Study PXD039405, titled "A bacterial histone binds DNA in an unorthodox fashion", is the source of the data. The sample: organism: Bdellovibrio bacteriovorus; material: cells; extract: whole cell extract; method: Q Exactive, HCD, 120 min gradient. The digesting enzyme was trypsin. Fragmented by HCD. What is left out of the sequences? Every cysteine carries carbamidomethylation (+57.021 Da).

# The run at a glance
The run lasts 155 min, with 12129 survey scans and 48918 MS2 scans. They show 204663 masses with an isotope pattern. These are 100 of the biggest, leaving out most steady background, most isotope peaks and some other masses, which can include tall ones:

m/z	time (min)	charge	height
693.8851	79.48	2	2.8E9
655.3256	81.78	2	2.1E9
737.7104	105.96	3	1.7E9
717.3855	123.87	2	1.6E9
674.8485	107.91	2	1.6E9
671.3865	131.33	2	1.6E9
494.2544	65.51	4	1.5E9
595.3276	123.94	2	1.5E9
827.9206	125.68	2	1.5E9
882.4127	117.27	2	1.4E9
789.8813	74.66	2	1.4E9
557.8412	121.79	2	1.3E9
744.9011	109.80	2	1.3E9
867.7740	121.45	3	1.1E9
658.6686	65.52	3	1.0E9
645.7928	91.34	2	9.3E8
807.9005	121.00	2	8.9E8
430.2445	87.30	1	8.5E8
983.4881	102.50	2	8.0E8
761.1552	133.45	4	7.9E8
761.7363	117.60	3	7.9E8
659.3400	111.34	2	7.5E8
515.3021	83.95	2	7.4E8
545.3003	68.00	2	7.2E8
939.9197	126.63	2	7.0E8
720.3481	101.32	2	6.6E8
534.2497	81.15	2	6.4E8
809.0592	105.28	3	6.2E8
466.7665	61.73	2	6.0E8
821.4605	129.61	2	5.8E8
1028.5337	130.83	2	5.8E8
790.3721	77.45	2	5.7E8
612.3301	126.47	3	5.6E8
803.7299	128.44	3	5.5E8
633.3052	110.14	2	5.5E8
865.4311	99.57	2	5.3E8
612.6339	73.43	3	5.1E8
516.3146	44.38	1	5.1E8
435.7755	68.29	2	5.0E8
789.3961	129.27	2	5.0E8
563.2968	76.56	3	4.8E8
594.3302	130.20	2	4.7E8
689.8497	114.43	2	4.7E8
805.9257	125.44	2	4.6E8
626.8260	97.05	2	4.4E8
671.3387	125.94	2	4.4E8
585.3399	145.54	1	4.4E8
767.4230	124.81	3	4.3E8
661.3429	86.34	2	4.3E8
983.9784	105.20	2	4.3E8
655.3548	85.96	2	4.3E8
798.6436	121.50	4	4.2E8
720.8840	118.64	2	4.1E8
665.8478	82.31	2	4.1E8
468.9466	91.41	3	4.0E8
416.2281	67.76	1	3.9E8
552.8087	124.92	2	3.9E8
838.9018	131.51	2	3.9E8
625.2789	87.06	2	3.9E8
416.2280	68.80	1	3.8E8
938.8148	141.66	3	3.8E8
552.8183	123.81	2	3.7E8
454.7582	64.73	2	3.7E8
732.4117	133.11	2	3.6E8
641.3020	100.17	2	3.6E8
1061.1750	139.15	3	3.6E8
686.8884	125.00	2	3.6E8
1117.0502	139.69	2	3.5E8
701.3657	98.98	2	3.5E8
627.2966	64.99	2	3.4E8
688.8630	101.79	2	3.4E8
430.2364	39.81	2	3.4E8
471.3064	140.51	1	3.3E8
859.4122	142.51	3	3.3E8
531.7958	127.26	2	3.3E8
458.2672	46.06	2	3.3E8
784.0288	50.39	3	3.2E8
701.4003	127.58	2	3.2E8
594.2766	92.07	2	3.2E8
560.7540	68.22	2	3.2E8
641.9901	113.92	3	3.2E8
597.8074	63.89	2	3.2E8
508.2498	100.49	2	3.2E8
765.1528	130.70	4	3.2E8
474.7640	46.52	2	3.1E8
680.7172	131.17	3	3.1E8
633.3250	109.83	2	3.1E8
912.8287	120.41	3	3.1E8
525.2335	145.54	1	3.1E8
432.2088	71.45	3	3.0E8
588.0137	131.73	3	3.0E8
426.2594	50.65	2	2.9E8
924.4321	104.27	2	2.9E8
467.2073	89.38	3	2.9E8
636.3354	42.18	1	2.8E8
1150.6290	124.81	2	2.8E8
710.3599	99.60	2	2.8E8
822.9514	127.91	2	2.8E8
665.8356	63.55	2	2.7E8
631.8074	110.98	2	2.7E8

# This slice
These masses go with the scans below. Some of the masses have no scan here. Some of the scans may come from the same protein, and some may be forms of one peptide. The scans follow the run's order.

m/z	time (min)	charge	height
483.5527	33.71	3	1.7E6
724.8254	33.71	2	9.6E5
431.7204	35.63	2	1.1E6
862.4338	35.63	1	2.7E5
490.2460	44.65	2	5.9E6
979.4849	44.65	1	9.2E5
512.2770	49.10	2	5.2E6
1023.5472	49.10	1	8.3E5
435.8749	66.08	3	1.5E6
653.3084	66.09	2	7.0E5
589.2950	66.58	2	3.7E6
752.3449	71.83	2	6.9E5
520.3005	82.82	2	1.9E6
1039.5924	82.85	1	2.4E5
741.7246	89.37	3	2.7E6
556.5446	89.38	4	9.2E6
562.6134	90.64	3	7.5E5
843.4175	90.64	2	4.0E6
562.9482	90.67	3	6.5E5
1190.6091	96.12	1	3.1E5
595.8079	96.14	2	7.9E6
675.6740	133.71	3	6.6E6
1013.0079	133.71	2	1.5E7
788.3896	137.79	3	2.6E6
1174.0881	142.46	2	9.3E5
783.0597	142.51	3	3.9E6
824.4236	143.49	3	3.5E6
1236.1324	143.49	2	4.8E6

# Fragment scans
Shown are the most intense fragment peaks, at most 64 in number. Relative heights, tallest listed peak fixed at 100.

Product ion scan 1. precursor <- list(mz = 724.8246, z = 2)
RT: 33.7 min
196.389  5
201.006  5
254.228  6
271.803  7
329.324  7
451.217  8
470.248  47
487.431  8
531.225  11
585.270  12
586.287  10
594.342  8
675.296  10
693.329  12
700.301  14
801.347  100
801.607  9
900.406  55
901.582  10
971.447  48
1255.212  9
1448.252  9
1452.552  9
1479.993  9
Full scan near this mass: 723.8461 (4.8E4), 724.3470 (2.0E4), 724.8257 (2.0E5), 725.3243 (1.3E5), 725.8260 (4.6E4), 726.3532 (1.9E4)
Rank 1: VSGSM(+15.99)AVTDDHSAR, 99%
Source protein: Lipopolysaccharide biosynthesis protein (rffA, Q6MLY2)
Assignments: y4 = 470.248, b6-H2O = 531.225, y5 = 585.270, y13^2 = 675.296, y6 = 700.301, y7 = 801.347, y8 = 900.406, y9 = 971.447

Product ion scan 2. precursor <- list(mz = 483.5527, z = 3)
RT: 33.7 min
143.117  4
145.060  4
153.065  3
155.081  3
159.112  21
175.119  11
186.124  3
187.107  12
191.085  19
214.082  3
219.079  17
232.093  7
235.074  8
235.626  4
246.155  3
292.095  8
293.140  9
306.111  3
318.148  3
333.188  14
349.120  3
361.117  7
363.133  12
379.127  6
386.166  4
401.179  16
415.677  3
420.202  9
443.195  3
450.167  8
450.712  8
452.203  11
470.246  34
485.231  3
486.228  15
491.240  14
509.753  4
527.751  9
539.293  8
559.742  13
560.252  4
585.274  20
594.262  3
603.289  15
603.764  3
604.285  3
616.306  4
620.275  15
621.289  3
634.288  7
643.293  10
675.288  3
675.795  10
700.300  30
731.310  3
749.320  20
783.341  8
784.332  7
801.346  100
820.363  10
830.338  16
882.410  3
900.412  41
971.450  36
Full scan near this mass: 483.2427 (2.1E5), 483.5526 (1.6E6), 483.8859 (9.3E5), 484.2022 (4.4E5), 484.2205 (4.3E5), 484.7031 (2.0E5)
Same neutral mass as scan 1, at another charge and at about the same time. Shared peaks include that scan's y4, y5, y6, y7, y8, y9 and y13^2.
Rank 1: VSGSM(+15.99)AVTDDHSAR, 99%
Source protein: Lipopolysaccharide biosynthesis protein (rffA, Q6MLY2)
Assignments: internal SG = 145.060, a2 = 159.112, y1 = 175.119, b2 = 187.107, internal SGS-H2O = 214.082, internal SGS = 232.093, internal SM(+15.99) = 235.074, y4^2 = 235.626, y2 = 246.155, internal GSM(+15.99) = 292.095, y5^2 = 293.140, internal SM(+15.99)A = 306.111, internal M(+15.99)AV = 318.148, y3 = 333.188, internal GSM(+15.99)A = 363.133, internal SGSM(+15.99) = 379.127, y7^2 = 401.179, y8^2 = 450.712, y4 = 470.246, b6-CH4SO = 485.231, y9^2 = 486.228, y10-CH4SO^2 = 527.751, y10^2 = 559.742, y5 = 585.274, y11-H2O^2 = 594.262, y13-CH4SO^2 = 643.293, y13^2 = 675.288, y6 = 700.300, y7-H2O = 783.341, y7 = 801.346, y8-H2O = 882.410, y8 = 900.412, y9 = 971.450
Likely co-fragmented peptide: M(+15.99)AEEAMNR (2+, m/z 484.20): b2 = 219.079, y3 = 420.202, y4 = 491.240, y6 = 749.320, y7 = 820.363

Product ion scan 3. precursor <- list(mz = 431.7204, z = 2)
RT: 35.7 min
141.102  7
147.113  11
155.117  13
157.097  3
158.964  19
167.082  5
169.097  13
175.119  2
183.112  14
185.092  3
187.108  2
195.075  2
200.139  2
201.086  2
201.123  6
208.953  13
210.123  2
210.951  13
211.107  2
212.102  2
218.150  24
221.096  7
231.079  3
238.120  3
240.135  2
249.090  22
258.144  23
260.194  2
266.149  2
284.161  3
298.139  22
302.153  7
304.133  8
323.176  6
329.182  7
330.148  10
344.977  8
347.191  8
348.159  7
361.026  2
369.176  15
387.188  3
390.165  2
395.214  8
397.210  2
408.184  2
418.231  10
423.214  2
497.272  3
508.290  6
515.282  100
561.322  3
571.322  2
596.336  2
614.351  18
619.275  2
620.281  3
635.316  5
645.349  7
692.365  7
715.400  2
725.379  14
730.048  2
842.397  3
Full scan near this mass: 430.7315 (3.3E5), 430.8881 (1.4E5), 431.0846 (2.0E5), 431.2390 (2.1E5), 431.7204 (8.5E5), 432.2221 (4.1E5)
Rank 1: M(+15.99)TVPAEAK, 99%
Source protein: Lipopolysaccharide biosynthesis protein (rffA, Q6MLY2)
Assignments: internal PA-CO = 141.102, y1 = 147.113, internal PA = 169.097, b2-CH4SO = 185.092, y2-H2O = 200.139, internal AE = 201.086, y2-NH3 = 201.123, y2 = 218.150, a2 = 221.096, b2-H2O = 231.079, b2 = 249.090, y5^2 = 258.144, b3-CH4SO = 284.161, internal PAE = 298.139, y3-H2O = 329.182, b3-H2O = 330.148, y3 = 347.191, b3 = 348.159, internal PAEA = 369.176, internal VPAE = 397.210, y4 = 418.231, y5-H2O = 497.272, y5 = 515.282, y6-H2O = 596.336, y6 = 614.351, y7 = 715.400

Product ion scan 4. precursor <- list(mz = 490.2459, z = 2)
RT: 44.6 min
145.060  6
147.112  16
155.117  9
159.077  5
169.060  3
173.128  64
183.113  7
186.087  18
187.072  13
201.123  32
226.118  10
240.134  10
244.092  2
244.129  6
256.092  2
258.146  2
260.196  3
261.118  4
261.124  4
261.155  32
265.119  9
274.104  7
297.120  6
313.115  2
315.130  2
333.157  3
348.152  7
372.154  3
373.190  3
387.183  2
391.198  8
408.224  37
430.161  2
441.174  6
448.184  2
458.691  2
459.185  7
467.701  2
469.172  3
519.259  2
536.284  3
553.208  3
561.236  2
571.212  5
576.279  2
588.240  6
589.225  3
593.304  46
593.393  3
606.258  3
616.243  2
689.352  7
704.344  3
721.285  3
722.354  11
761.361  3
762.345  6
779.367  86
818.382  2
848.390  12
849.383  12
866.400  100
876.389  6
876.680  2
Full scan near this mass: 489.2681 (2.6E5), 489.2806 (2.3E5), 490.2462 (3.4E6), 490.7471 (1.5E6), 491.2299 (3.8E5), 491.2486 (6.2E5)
Rank 1: LSGEGQFNK, 99%
Source protein: Lipopolysaccharide biosynthesis protein (rffA, Q6MLY2)
Assignments: internal SG = 145.060, y1 = 147.112, internal GE-CO = 159.077, internal GE-H2O = 169.060, a2 = 173.128, b2-H2O = 183.113, internal GQ = 186.087, internal GE = 187.072, b2 = 201.123, b3-H2O = 240.134, internal GEG = 244.092, y2-NH3 = 244.129, internal SGE-H2O = 256.092, b3 = 258.146, y2 = 261.155, internal SGE = 274.104, internal EGQ-H2O = 297.120, internal EGQ = 315.130, internal GQF = 333.157, internal GEGQ = 372.154, b4 = 387.183, y3-NH3 = 391.198, y3 = 408.224, y4-NH3 = 519.259, y4 = 536.284, y5-NH3 = 576.279, y5 = 593.304, y7-H2O = 761.361, y7-NH3 = 762.345, y7 = 779.367, y8-H2O = 848.390, y8 = 866.400

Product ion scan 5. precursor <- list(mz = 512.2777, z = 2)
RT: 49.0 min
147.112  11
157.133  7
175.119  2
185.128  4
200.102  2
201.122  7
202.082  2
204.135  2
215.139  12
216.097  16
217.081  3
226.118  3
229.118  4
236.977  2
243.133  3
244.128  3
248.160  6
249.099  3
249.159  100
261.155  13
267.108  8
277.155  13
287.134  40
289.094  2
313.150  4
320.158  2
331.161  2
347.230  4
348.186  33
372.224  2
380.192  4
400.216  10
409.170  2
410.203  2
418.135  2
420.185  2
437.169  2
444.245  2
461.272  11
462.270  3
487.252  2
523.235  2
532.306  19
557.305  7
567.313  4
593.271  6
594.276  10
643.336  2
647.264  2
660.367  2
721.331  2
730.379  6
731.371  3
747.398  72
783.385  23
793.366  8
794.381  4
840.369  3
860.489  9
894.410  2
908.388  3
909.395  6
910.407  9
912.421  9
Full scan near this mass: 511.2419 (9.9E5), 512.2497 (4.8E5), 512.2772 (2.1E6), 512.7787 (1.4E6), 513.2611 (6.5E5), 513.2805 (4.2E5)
Rank 1: YISQAISNK, 99%
Source protein: Lipopolysaccharide biosynthesis protein (rffA, Q6MLY2)
Assignments: y1 = 147.112, internal AI-CO = 157.133, internal AI = 185.128, internal QA = 200.102, internal IS = 201.122, internal SN = 202.082, internal SQ = 216.097, y2-NH3 = 244.128, a2 = 249.159, y2 = 261.155, b2 = 277.155, internal SQA = 287.134, y3-NH3 = 331.161, y3 = 348.186, internal ISQA = 400.216, y4-NH3 = 444.245, y4 = 461.272, y5 = 532.306, y6-NH3 = 643.336, y6 = 660.367, y7-NH3 = 730.379, y7 = 747.398, y8 = 860.489

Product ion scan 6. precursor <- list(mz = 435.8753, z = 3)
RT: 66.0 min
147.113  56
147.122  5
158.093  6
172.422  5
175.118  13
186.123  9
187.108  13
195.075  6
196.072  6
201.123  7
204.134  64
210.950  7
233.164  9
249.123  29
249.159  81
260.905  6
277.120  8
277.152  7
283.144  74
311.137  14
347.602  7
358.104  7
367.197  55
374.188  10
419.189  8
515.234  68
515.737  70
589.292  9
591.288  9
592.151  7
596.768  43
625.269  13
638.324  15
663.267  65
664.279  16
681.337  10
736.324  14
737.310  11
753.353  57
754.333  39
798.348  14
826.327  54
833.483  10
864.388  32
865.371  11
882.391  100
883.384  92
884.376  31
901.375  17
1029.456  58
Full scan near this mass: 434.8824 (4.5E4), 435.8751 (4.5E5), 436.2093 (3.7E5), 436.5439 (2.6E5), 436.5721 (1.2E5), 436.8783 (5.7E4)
Rank 1: IYFEDRDYGK, 99%
Source protein: DUF4398 domain-containing protein (Bd0634, Q6MQ50)
Assignments: y1 = 147.113, y2-H2O = 186.123, y2-NH3 = 187.108, y2 = 204.134, internal FE-CO = 249.123, a2 = 249.159, internal FE = 277.120, b2 = 277.152, internal YF-CO = 283.144, internal YF = 311.137, y3 = 367.197, y8^2 = 515.234, y8^2 13C = 515.737, y9^2 = 596.768, y5 = 638.324, y6-NH3 = 736.324, y6 = 753.353, y7-H2O = 864.388, y7-NH3 = 865.371, y7 = 882.391, y8 = 1029.456

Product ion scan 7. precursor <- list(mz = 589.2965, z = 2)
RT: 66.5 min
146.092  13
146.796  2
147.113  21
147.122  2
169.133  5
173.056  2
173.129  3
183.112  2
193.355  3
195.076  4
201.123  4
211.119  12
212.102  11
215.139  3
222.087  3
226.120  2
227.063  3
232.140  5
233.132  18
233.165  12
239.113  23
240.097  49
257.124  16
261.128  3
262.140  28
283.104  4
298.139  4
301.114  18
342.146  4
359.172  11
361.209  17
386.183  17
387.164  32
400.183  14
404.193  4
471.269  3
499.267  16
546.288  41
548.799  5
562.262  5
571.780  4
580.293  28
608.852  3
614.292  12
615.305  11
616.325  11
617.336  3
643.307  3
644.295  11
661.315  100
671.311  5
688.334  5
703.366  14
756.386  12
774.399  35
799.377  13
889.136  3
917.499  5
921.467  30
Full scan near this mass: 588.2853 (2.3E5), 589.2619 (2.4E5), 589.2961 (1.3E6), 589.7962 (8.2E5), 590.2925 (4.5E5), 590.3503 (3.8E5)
Rank 1: QQFLN(+0.98)GQVDK, 99%
Source protein: Lipopolysaccharide biosynthesis protein (rffA, Q6MLY2)
Assignments: y1 = 147.113, internal N(+0.98)G = 173.056, b2-H2O = 239.113, b2-NH3 = 240.097, b2 = 257.124, y2 = 262.140, internal N(+0.98)GQ = 301.114, y3 = 361.209, b3-H2O = 386.183, b3-NH3 = 387.164, internal N(+0.98)GQV = 400.183, b3 = 404.193, b4-H2O = 499.267, y5 = 546.288, precursor-H2O^2 = 580.293, b5-H2O = 614.292, y6-H2O = 643.307, y6 = 661.315, b6-H2O = 671.311, y7-H2O = 756.386, y7 = 774.399, b7-H2O = 799.377, y8 = 921.467

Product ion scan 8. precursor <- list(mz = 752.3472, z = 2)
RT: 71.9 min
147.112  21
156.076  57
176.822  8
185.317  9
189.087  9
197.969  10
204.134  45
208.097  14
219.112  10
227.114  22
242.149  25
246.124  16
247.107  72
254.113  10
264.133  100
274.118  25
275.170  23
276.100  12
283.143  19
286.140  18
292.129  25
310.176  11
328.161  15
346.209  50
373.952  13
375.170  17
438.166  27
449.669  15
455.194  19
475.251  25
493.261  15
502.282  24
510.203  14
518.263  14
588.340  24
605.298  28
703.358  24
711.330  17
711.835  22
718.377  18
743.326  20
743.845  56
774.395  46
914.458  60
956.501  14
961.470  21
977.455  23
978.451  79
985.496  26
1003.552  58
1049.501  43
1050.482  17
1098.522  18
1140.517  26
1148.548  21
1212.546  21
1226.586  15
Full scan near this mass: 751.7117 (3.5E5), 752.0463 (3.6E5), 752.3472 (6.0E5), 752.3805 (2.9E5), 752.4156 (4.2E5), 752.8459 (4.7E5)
Rank 1: QYYAGM(+15.99)ADLEAAGK, 90%
Source protein: Lipopolysaccharide biosynthesis protein (rffA, Q6MLY2)
Assignments: y1 = 147.112, y2 = 204.134, a2 = 264.133, b2-H2O = 274.118, y3 = 275.170, internal AGM(+15.99) = 276.100, b2 = 292.129, y4 = 346.209, b3-NH3 = 438.166, b3 = 455.194, y5 = 475.251, y6 = 588.340, y7 = 703.358, precursor-H2O^2 = 743.326, y8 = 774.395, y10-CH4SO = 914.458, y10 = 978.451, y11-CH4SO = 985.496, y11 = 1049.501, y12 = 1212.546

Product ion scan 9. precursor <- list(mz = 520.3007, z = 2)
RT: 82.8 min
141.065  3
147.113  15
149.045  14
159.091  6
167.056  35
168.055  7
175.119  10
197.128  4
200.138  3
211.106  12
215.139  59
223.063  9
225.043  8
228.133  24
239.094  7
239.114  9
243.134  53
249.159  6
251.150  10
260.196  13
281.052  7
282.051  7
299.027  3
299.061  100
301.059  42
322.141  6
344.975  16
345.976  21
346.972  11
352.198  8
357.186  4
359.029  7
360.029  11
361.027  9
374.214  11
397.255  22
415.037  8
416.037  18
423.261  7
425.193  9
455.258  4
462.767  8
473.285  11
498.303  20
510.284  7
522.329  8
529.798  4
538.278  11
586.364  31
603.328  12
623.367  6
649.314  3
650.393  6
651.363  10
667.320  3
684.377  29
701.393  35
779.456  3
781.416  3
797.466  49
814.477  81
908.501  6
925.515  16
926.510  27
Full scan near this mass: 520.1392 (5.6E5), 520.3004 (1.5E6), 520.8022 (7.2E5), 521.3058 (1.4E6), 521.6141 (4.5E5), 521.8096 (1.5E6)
Rank 1: IELWTHLK, 99%
Source protein: Lipopolysaccharide biosynthesis protein (rffA, Q6MLY2)
Assignments: y1 = 147.113, imm W = 159.091, a2 = 215.139, b2 = 243.134, y2 = 260.196, internal THL = 352.198, y3 = 397.255, internal WTH = 425.193, y4 = 498.303, internal LWTH = 538.278, y5 = 684.377, y6-H2O = 779.456, y6 = 797.466, y7-H2O = 908.501, y7 = 926.510

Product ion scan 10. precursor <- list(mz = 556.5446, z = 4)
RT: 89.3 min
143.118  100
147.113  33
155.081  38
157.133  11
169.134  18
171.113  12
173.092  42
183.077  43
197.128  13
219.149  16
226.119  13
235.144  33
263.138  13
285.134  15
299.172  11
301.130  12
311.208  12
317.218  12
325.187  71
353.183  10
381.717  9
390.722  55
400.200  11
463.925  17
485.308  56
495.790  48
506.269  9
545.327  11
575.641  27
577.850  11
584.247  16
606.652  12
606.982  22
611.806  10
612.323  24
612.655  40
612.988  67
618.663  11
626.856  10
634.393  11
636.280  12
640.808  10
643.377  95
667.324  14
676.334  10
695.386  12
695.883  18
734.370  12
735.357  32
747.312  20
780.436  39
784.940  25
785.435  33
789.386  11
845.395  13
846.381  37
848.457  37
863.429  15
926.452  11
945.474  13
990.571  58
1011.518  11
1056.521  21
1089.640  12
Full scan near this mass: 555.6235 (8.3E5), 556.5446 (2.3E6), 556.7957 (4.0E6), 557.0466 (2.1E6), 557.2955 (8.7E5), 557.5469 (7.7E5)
Rank 1: EAGIQSTFHYVPLHSAPAGLK, 99%
Source protein: Lipopolysaccharide biosynthesis protein (rffA, Q6MLY2)
Assignments: y1 = 147.113, a2 = 173.092, b2-H2O = 183.077, internal PAG = 226.119, internal GIQ = 299.172, y3 = 317.218, b4-H2O = 353.183, y8-H2O^2 = 381.717, y8^2 = 390.722, internal HYV = 400.200, y13^3 = 463.925, y5 = 485.308, y10^2 = 495.790, internal PLHSA = 506.269, y11^2 = 545.327, y16^3 = 575.641, y12^2 = 626.856, y7 = 643.377, y13^2 = 695.386, y13^2 13C = 695.883, y8 = 780.436, y10 = 990.571, y11 = 1089.640

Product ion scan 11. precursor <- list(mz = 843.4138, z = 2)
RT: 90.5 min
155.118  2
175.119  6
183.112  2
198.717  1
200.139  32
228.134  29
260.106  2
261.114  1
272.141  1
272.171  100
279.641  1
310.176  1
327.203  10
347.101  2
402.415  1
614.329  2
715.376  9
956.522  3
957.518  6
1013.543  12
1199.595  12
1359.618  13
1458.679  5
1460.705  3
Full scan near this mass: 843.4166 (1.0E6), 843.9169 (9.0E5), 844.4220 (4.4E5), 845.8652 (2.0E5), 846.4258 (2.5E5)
Rank 1: NIVCGEGGALTINDPR, 99%
Source protein: Lipopolysaccharide biosynthesis protein (rffA, Q6MLY2)
Assignments: y1 = 175.119, a2 = 200.139, b2 = 228.134, internal VC = 260.106, y2 = 272.171, b3-NH3 = 310.176, b3 = 327.203, internal CGE = 347.101, y5 = 614.329, y6 = 715.376, y9 = 956.522, y10 = 1013.543, y12 = 1199.595, y13 = 1359.618, y14 = 1458.679

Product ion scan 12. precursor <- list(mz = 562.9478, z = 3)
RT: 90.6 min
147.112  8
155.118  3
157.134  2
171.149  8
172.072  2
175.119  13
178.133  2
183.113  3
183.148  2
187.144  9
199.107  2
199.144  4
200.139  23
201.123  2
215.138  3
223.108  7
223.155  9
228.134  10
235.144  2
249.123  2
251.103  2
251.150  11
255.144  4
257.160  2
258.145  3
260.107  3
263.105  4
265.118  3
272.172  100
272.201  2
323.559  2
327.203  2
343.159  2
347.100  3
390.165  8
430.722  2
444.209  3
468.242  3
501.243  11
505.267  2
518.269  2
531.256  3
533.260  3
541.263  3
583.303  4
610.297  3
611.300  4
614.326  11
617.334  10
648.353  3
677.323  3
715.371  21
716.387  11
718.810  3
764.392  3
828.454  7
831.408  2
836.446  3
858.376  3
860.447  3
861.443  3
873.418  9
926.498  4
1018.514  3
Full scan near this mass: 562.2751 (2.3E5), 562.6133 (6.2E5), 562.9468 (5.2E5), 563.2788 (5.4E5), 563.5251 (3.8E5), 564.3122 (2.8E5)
Rank 1: NIVCGEGGALTINDPR isolated at M+1, 99%
Source protein: Lipopolysaccharide biosynthesis protein (rffA, Q6MLY2)
Assignments: y1 = 175.119, internal LT-CO = 187.144, a2 = 200.139, internal LT = 215.138, b2 = 228.134, y2-NH3 = 255.144, internal VC = 260.107, y2 = 272.172, b3 = 327.203, internal IND = 343.159, internal CGE = 347.100, internal TIND = 444.209, y4 = 501.243, y5 = 614.326, y6 = 715.371, y7 = 828.454, b9 = 858.376

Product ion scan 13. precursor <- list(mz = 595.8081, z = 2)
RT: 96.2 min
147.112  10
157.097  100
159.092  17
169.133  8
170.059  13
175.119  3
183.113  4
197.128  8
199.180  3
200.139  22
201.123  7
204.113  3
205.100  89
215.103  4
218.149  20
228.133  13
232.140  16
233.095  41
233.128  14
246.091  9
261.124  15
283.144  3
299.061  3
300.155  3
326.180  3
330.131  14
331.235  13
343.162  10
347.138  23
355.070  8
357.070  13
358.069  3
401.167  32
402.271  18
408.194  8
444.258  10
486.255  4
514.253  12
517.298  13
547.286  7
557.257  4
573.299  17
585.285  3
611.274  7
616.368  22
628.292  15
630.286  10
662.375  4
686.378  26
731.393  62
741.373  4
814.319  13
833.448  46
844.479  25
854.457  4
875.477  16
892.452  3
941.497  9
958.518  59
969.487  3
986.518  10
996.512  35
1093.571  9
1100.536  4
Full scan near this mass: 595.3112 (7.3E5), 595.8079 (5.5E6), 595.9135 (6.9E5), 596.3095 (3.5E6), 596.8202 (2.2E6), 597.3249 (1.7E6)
Rank 1: TMNIDVDAIAK, 99%
Source protein: Lipopolysaccharide biosynthesis protein (rffA, Q6MLY2)
Assignments: y1 = 147.112, y2-H2O = 200.139, y2-NH3 = 201.123, a2 = 205.100, y2 = 218.149, b2 = 233.095, internal DAI = 300.155, internal DVD = 330.131, y3 = 331.235, internal NID = 343.162, b3 = 347.138, internal DVDA = 401.167, y4 = 402.271, y5 = 517.298, y6 = 616.368, y7 = 731.393, y8 = 844.479, y9-NH3 = 941.497, y9 = 958.518

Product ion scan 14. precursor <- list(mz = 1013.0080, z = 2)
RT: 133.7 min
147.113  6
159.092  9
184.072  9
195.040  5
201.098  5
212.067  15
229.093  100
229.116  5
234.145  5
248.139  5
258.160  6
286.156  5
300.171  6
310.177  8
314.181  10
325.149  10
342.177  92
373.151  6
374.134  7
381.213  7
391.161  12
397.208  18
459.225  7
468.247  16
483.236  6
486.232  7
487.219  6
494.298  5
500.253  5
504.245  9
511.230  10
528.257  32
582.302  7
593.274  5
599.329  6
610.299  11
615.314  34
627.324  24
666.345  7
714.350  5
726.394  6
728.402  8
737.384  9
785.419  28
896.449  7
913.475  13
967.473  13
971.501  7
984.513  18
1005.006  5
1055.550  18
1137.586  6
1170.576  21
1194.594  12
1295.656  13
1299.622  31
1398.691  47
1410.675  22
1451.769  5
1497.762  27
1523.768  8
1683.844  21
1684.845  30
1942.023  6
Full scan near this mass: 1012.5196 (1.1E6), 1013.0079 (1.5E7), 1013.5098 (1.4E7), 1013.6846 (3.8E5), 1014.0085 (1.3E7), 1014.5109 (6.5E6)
Rank 1: NNIWVVEDAAQGIFASYK, 99%
Source protein: Lipopolysaccharide biosynthesis protein (rffA, Q6MLY2)
Assignments: y1 = 147.113, imm W = 159.092, a2 = 201.098, b2-NH3 = 212.067, b2 = 229.093, internal VE = 229.116, internal WV-CO = 258.160, internal WV = 286.156, internal IW = 300.171, y2 = 310.177, a3 = 314.181, b3-NH3 = 325.149, b3 = 342.177, y3 = 397.208, y4 = 468.247, b4-NH3 = 511.230, b4 = 528.257, a5 = 599.329, b5-NH3 = 610.299, y5 = 615.314, b5 = 627.324, b6 = 726.394, y6 = 728.402, y7 = 785.419, y8-NH3 = 896.449, y8 = 913.475, y9 = 984.513, y10 = 1055.550, y11 = 1170.576, y12 = 1299.622, y13 = 1398.691, y14 = 1497.762, y15 = 1683.844, y15 13C = 1684.845

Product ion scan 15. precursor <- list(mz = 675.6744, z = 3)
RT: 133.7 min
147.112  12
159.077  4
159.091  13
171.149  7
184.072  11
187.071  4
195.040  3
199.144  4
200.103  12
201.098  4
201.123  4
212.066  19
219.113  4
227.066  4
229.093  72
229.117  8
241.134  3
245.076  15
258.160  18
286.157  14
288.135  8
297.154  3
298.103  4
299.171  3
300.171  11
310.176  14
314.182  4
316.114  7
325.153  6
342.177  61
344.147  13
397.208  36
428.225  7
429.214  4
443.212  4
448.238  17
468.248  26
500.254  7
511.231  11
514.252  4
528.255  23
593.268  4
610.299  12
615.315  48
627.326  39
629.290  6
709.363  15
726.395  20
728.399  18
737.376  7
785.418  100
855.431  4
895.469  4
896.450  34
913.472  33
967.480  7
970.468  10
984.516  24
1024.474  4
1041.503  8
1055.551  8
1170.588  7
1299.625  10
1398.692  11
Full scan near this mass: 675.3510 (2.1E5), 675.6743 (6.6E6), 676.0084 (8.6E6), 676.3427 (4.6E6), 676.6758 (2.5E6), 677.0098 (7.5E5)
The same neutral mass as scan 14, at another charge and at about the same time. The peaks in common include scan 14's y6, y7, y8, y9, y10, y11, y12 and y13.
Rank 1: NNIWVVEDAAQGIFASYK, 99%
Source protein: Lipopolysaccharide biosynthesis protein (rffA, Q6MLY2)
Assignments: y1 = 147.112, internal AS = 159.077, imm W = 159.091, internal VV-CO = 171.149, internal DA = 187.071, internal VV = 199.144, internal AQ = 200.103, a2 = 201.098, internal VE-CO = 201.123, b2-NH3 = 212.066, internal FA = 219.113, internal ED-H2O = 227.066, b2 = 229.093, internal VE = 229.117, internal ED = 245.076, internal WV-CO = 258.160, internal WV = 286.157, internal EDA-H2O = 298.103, internal QGI = 299.171, internal IW = 300.171, y2 = 310.176, a3 = 314.182, internal EDA = 316.114, b3-NH3 = 325.153, b3 = 342.177, internal VED = 344.147, y3 = 397.208, internal VVED = 443.212, y8-H2O^2 = 448.238, y4 = 468.248, b4-NH3 = 511.231, b4 = 528.255, b5-NH3 = 610.299, y5 = 615.315, b5 = 627.326, b6-NH3 = 709.363, b6 = 726.395, y6 = 728.399, y7 = 785.418, b7 = 855.431, y8-H2O = 895.469, y8-NH3 = 896.450, y8 = 913.472, y9-NH3 = 967.480, b8 = 970.468, y9 = 984.516, b9-NH3 = 1024.474, b9 = 1041.503, y10 = 1055.551, y11 = 1170.588, y12 = 1299.625, y13 = 1398.692

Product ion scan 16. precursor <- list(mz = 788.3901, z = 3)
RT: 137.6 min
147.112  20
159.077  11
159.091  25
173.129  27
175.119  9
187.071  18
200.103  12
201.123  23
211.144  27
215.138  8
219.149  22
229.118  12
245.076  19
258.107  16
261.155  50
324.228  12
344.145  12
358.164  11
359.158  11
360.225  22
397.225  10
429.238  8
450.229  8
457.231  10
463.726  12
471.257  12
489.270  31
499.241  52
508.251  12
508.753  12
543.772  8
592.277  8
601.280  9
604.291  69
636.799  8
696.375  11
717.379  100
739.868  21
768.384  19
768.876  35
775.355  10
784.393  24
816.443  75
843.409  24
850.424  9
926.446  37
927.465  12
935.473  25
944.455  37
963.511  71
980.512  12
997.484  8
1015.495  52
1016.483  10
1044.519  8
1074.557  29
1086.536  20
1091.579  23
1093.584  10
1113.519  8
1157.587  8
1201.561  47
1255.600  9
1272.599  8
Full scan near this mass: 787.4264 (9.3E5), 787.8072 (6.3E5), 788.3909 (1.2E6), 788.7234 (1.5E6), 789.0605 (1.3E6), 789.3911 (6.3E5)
Rank 1: LPLWADM(+15.99)TAADAQFVLDEVNK, 95%
Source protein: Lipopolysaccharide biosynthesis protein (rffA, Q6MLY2)
Assignments: y1 = 147.112, internal AD-CO = 159.077, imm W = 159.091, internal AD = 187.071, internal AQ = 200.103, internal LD-CO = 201.123, b2 = 211.144, internal LD = 229.118, internal DE = 245.076, internal AAD = 258.107, y2 = 261.155, b3 = 324.228, internal DEV = 344.145, internal LDE = 358.164, internal TAAD = 359.158, y3 = 360.225, internal PLW = 397.225, internal VLDE = 457.231, y4-H2O = 471.257, y4 = 489.270, y5 = 604.291, b6 = 696.375, y6 = 717.379, y7 = 816.443, b7 = 843.409, b8-H2O = 926.446, b8 = 944.455, y8 = 963.511, b9-H2O = 997.484, b9 = 1015.495, y9-NH3 = 1074.557, b10 = 1086.536, y9 = 1091.579, b11 = 1201.561, b12 = 1272.599

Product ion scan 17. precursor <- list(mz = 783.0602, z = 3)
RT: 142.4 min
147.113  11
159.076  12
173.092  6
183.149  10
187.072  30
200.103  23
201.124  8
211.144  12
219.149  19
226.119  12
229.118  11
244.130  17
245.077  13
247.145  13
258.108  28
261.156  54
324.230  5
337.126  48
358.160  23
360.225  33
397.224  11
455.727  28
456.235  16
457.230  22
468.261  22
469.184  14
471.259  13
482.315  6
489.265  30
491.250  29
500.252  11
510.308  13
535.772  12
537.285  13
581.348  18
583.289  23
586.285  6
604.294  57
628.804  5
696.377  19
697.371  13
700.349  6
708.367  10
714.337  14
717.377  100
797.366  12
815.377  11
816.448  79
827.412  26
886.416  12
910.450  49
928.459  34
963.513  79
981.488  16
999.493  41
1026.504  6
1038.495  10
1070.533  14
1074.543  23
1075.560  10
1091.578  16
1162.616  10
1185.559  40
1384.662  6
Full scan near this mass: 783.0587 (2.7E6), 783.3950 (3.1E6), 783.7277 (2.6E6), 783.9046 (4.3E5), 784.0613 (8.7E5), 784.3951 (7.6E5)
Against scan 16, the neutral mass is about 15.99 Da lighter. Shared peaks include scan 16's y2, y3, y4, y5, y6, y7, y8 and y9. Shifted by that mass: that scan's b7 to 827.412, b8 to 928.459, b9 to 999.493, b10 to 1070.533, b11 to 1185.559.
Rank 1: LPLWADMTAADAQFVLDEVNK, 90%; or PLLWADMTAADAQFVLDEVNK, 5%
Source protein: Lipopolysaccharide biosynthesis protein (rffA, Q6MLY2)
Assignments, taking the likeliest candidate: y1 = 147.113, internal AD-CO = 159.076, internal TA = 173.092, a2 = 183.149, internal AD = 187.072, internal AQ = 200.103, internal LD-CO = 201.124, b2 = 211.144, internal FV-CO = 219.149, internal LD = 229.118, y2-NH3 = 244.130, internal DE = 245.077, internal FV = 247.145, internal AAD = 258.108, y2 = 261.156, b3 = 324.230, internal LDE = 358.160, y3 = 360.225, internal PLW = 397.224, internal VLDE = 457.230, internal PLWA = 468.261, y4-H2O = 471.259, a4 = 482.315, y4 = 489.265, b4 = 510.308, y9-H2O^2 = 537.285, b5 = 581.348, internal PLWAD = 583.289, y5-H2O = 586.285, y5 = 604.294, b6 = 696.377, y6-NH3 = 700.349, y6 = 717.377, y7 = 816.448, b7 = 827.412, b8-H2O = 910.450, b8 = 928.459, y8 = 963.513, b9-H2O = 981.488, b9 = 999.493, b10 = 1070.533, y9-NH3 = 1074.543, y9 = 1091.578, y10 = 1162.616, b11 = 1185.559, b13 = 1384.662

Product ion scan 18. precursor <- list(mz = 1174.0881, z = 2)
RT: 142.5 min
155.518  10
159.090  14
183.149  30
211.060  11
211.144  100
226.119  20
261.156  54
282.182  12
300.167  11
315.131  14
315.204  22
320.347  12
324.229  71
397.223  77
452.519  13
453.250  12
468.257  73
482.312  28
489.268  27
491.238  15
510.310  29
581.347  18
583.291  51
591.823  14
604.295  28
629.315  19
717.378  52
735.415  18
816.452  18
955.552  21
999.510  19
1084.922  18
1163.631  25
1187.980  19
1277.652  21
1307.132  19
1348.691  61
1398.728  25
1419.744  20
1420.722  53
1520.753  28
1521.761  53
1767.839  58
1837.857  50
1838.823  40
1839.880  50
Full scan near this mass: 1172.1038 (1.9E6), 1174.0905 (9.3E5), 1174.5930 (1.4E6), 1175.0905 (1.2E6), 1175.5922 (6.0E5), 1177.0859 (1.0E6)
The same neutral mass as scan 17, at another charge and at about the same time. Recurring here: that scan's b4, b5, b9, y2, y4, y5, y6 and y7.
Rank 1: LPLWADMTAADAQFVLDEVNK, 99%
Source protein: Lipopolysaccharide biosynthesis protein (rffA, Q6MLY2)
Assignments: imm W = 159.090, a2 = 183.149, b2 = 211.144, y2 = 261.156, internal DAQ = 315.131, b3 = 324.229, internal PLW = 397.223, a4 = 482.312, y4 = 489.268, b4 = 510.310, b5 = 581.347, internal PLWAD = 583.291, y5 = 604.295, y6 = 717.378, y7 = 816.452, b9 = 999.510, y11 = 1277.652, y12 = 1348.691, y14 = 1520.753, y17 = 1837.857

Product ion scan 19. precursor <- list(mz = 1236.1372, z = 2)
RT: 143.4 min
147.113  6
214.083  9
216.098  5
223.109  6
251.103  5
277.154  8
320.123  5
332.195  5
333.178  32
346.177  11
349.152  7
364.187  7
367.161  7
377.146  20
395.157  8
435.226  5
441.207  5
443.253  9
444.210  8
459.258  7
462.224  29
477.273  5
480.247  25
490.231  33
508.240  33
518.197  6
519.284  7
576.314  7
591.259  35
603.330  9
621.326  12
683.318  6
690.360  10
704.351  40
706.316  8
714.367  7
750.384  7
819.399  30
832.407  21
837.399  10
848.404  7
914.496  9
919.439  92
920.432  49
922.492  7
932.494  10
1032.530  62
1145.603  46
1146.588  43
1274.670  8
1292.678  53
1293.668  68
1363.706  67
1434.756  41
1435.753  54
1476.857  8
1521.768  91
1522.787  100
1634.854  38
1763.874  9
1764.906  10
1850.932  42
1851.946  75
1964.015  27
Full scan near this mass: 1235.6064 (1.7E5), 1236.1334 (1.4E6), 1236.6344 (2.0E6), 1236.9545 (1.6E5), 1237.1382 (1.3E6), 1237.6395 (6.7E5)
Rank 1: GSSYLLSELSAAFLLSQLEEGEK, 99%
Source protein: Lipopolysaccharide biosynthesis protein (rffA, Q6MLY2)
Assignments: y1 = 147.113, b3-H2O = 214.083, internal SQ = 216.098, internal SY-CO = 223.109, internal SY = 251.103, internal YL = 277.154, internal AFL = 332.195, y3 = 333.178, internal SYL-H2O = 346.177, internal SYL = 364.187, a4 = 367.161, b4-H2O = 377.146, b4 = 395.157, internal LLSE = 443.253, y4-H2O = 444.210, y4 = 462.224, internal SYLL = 477.273, a5 = 480.247, b5-H2O = 490.231, b5 = 508.240, y5 = 591.259, b6 = 621.326, y6 = 704.351, b8-H2O = 819.399, y7 = 832.407, b8 = 837.399, y8 = 919.439, y9 = 1032.530, y10 = 1145.603, y11-H2O = 1274.670, y11 = 1292.678, y12 = 1363.706, y13 = 1434.756, y13 13C = 1435.753, y14 = 1521.768, y15 = 1634.854, y16 = 1763.874, y17 = 1850.932, y17 13C = 1851.946, y18 = 1964.015

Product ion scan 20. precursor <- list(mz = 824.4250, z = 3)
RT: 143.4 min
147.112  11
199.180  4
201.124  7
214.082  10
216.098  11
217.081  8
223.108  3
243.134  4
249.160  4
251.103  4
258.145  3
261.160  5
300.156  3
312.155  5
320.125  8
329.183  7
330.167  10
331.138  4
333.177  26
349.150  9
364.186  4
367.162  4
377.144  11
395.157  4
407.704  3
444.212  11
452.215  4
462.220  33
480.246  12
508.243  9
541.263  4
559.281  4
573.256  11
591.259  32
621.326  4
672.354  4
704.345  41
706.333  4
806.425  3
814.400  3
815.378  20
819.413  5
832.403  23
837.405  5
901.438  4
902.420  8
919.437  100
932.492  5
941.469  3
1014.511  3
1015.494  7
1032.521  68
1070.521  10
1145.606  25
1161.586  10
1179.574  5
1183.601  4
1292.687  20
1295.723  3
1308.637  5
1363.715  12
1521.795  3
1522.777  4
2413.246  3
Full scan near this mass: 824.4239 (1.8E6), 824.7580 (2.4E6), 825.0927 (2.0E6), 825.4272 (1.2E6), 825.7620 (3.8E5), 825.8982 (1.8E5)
Same neutral mass as scan 19, at another charge and at about the same time. Shared peaks include that scan's y6, y7, y8, y9, y10, y11, y12 and y14.
Rank 1: GSSYLLSELSAAFLLSQLEEGEK, 99%
Source protein: Lipopolysaccharide biosynthesis protein (rffA, Q6MLY2)
Assignments: y1 = 147.112, internal LS = 201.124, b3-H2O = 214.082, internal SQ = 216.098, internal SE = 217.081, internal SY-CO = 223.108, internal EL = 243.134, internal SY = 251.103, y2-H2O = 258.145, internal FL = 261.160, internal LSE-H2O = 312.155, internal LSQ = 329.183, internal LSE = 330.167, y3 = 333.177, internal SYL = 364.186, a4 = 367.162, b4-H2O = 377.144, b4 = 395.157, y7-H2O^2 = 407.704, y4-H2O = 444.212, y4 = 462.220, a5 = 480.246, b5 = 508.243, y5-H2O = 573.256, y5 = 591.259, b6 = 621.326, y6 = 704.345, y7-H2O = 814.400, y7-NH3 = 815.378, y7 = 832.403, b8 = 837.405, y8-H2O = 901.438, y8-NH3 = 902.420, y8 = 919.437, y9-H2O = 1014.511, y9-NH3 = 1015.494, y9 = 1032.521, y10 = 1145.606, b12-H2O = 1161.586, b12 = 1179.574, y11 = 1292.687, b13-H2O = 1308.637, y12 = 1363.715, y14 = 1521.795

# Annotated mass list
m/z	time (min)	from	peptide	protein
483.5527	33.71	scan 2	VSGSM(+15.99)AVTDDHSAR	rffA
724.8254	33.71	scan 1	VSGSM(+15.99)AVTDDHSAR	rffA
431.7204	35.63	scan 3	M(+15.99)TVPAEAK	rffA
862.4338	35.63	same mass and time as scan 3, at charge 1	M(+15.99)TVPAEAK	rffA
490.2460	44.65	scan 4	LSGEGQFNK	rffA
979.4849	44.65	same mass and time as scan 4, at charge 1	LSGEGQFNK	rffA
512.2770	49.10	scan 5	YISQAISNK	rffA
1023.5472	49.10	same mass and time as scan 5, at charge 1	YISQAISNK	rffA
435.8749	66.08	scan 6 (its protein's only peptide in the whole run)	IYFEDRDYGK	DUF4398 domain-containing protein (Q6MQ50) (rests on one peptide)
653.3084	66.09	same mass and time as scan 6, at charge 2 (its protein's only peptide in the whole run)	IYFEDRDYGK	DUF4398 domain-containing protein (Q6MQ50) (rests on one peptide)
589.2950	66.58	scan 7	QQFLN(+0.98)GQVDK	rffA
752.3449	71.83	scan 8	QYYAGM(+15.99)ADLEAAGK	rffA
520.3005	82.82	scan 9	IELWTHLK	rffA
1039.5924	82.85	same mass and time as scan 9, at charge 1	IELWTHLK	rffA
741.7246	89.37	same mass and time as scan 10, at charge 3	EAGIQSTFHYVPLHSAPAGLK	rffA
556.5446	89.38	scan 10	EAGIQSTFHYVPLHSAPAGLK	rffA
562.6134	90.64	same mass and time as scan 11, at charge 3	NIVCGEGGALTINDPR	rffA
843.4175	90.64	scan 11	NIVCGEGGALTINDPR	rffA
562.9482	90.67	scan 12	NIVCGEGGALTINDPR isolated at M+1	rffA
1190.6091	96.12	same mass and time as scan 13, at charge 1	TMNIDVDAIAK	rffA
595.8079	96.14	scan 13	TMNIDVDAIAK	rffA
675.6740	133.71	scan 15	NNIWVVEDAAQGIFASYK	rffA
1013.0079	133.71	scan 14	NNIWVVEDAAQGIFASYK	rffA
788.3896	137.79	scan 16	LPLWADM(+15.99)TAADAQFVLDEVNK	rffA
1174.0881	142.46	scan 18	LPLWADMTAADAQFVLDEVNK	rffA
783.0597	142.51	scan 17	LPLWADMTAADAQFVLDEVNK	rffA
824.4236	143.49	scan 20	GSSYLLSELSAAFLLSQLEEGEK	rffA
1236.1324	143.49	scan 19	GSSYLLSELSAAFLLSQLEEGEK	rffA

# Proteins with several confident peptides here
- Scans 1, 2, 3, 4, 5, 7, 8, 9, 10, 11, 12, 13, 14, 15, 16, 17, 18, 19 and 20: 13 peptides of Lipopolysaccharide biosynthesis protein (rffA, Q6MLY2). These scans cover residues 17-25, 27-35, 105-115, 146-163, 183-198, 214-223, 230-252, 263-276, 280-287, 304-332, 336-349 and 353-373 of its 378 residues.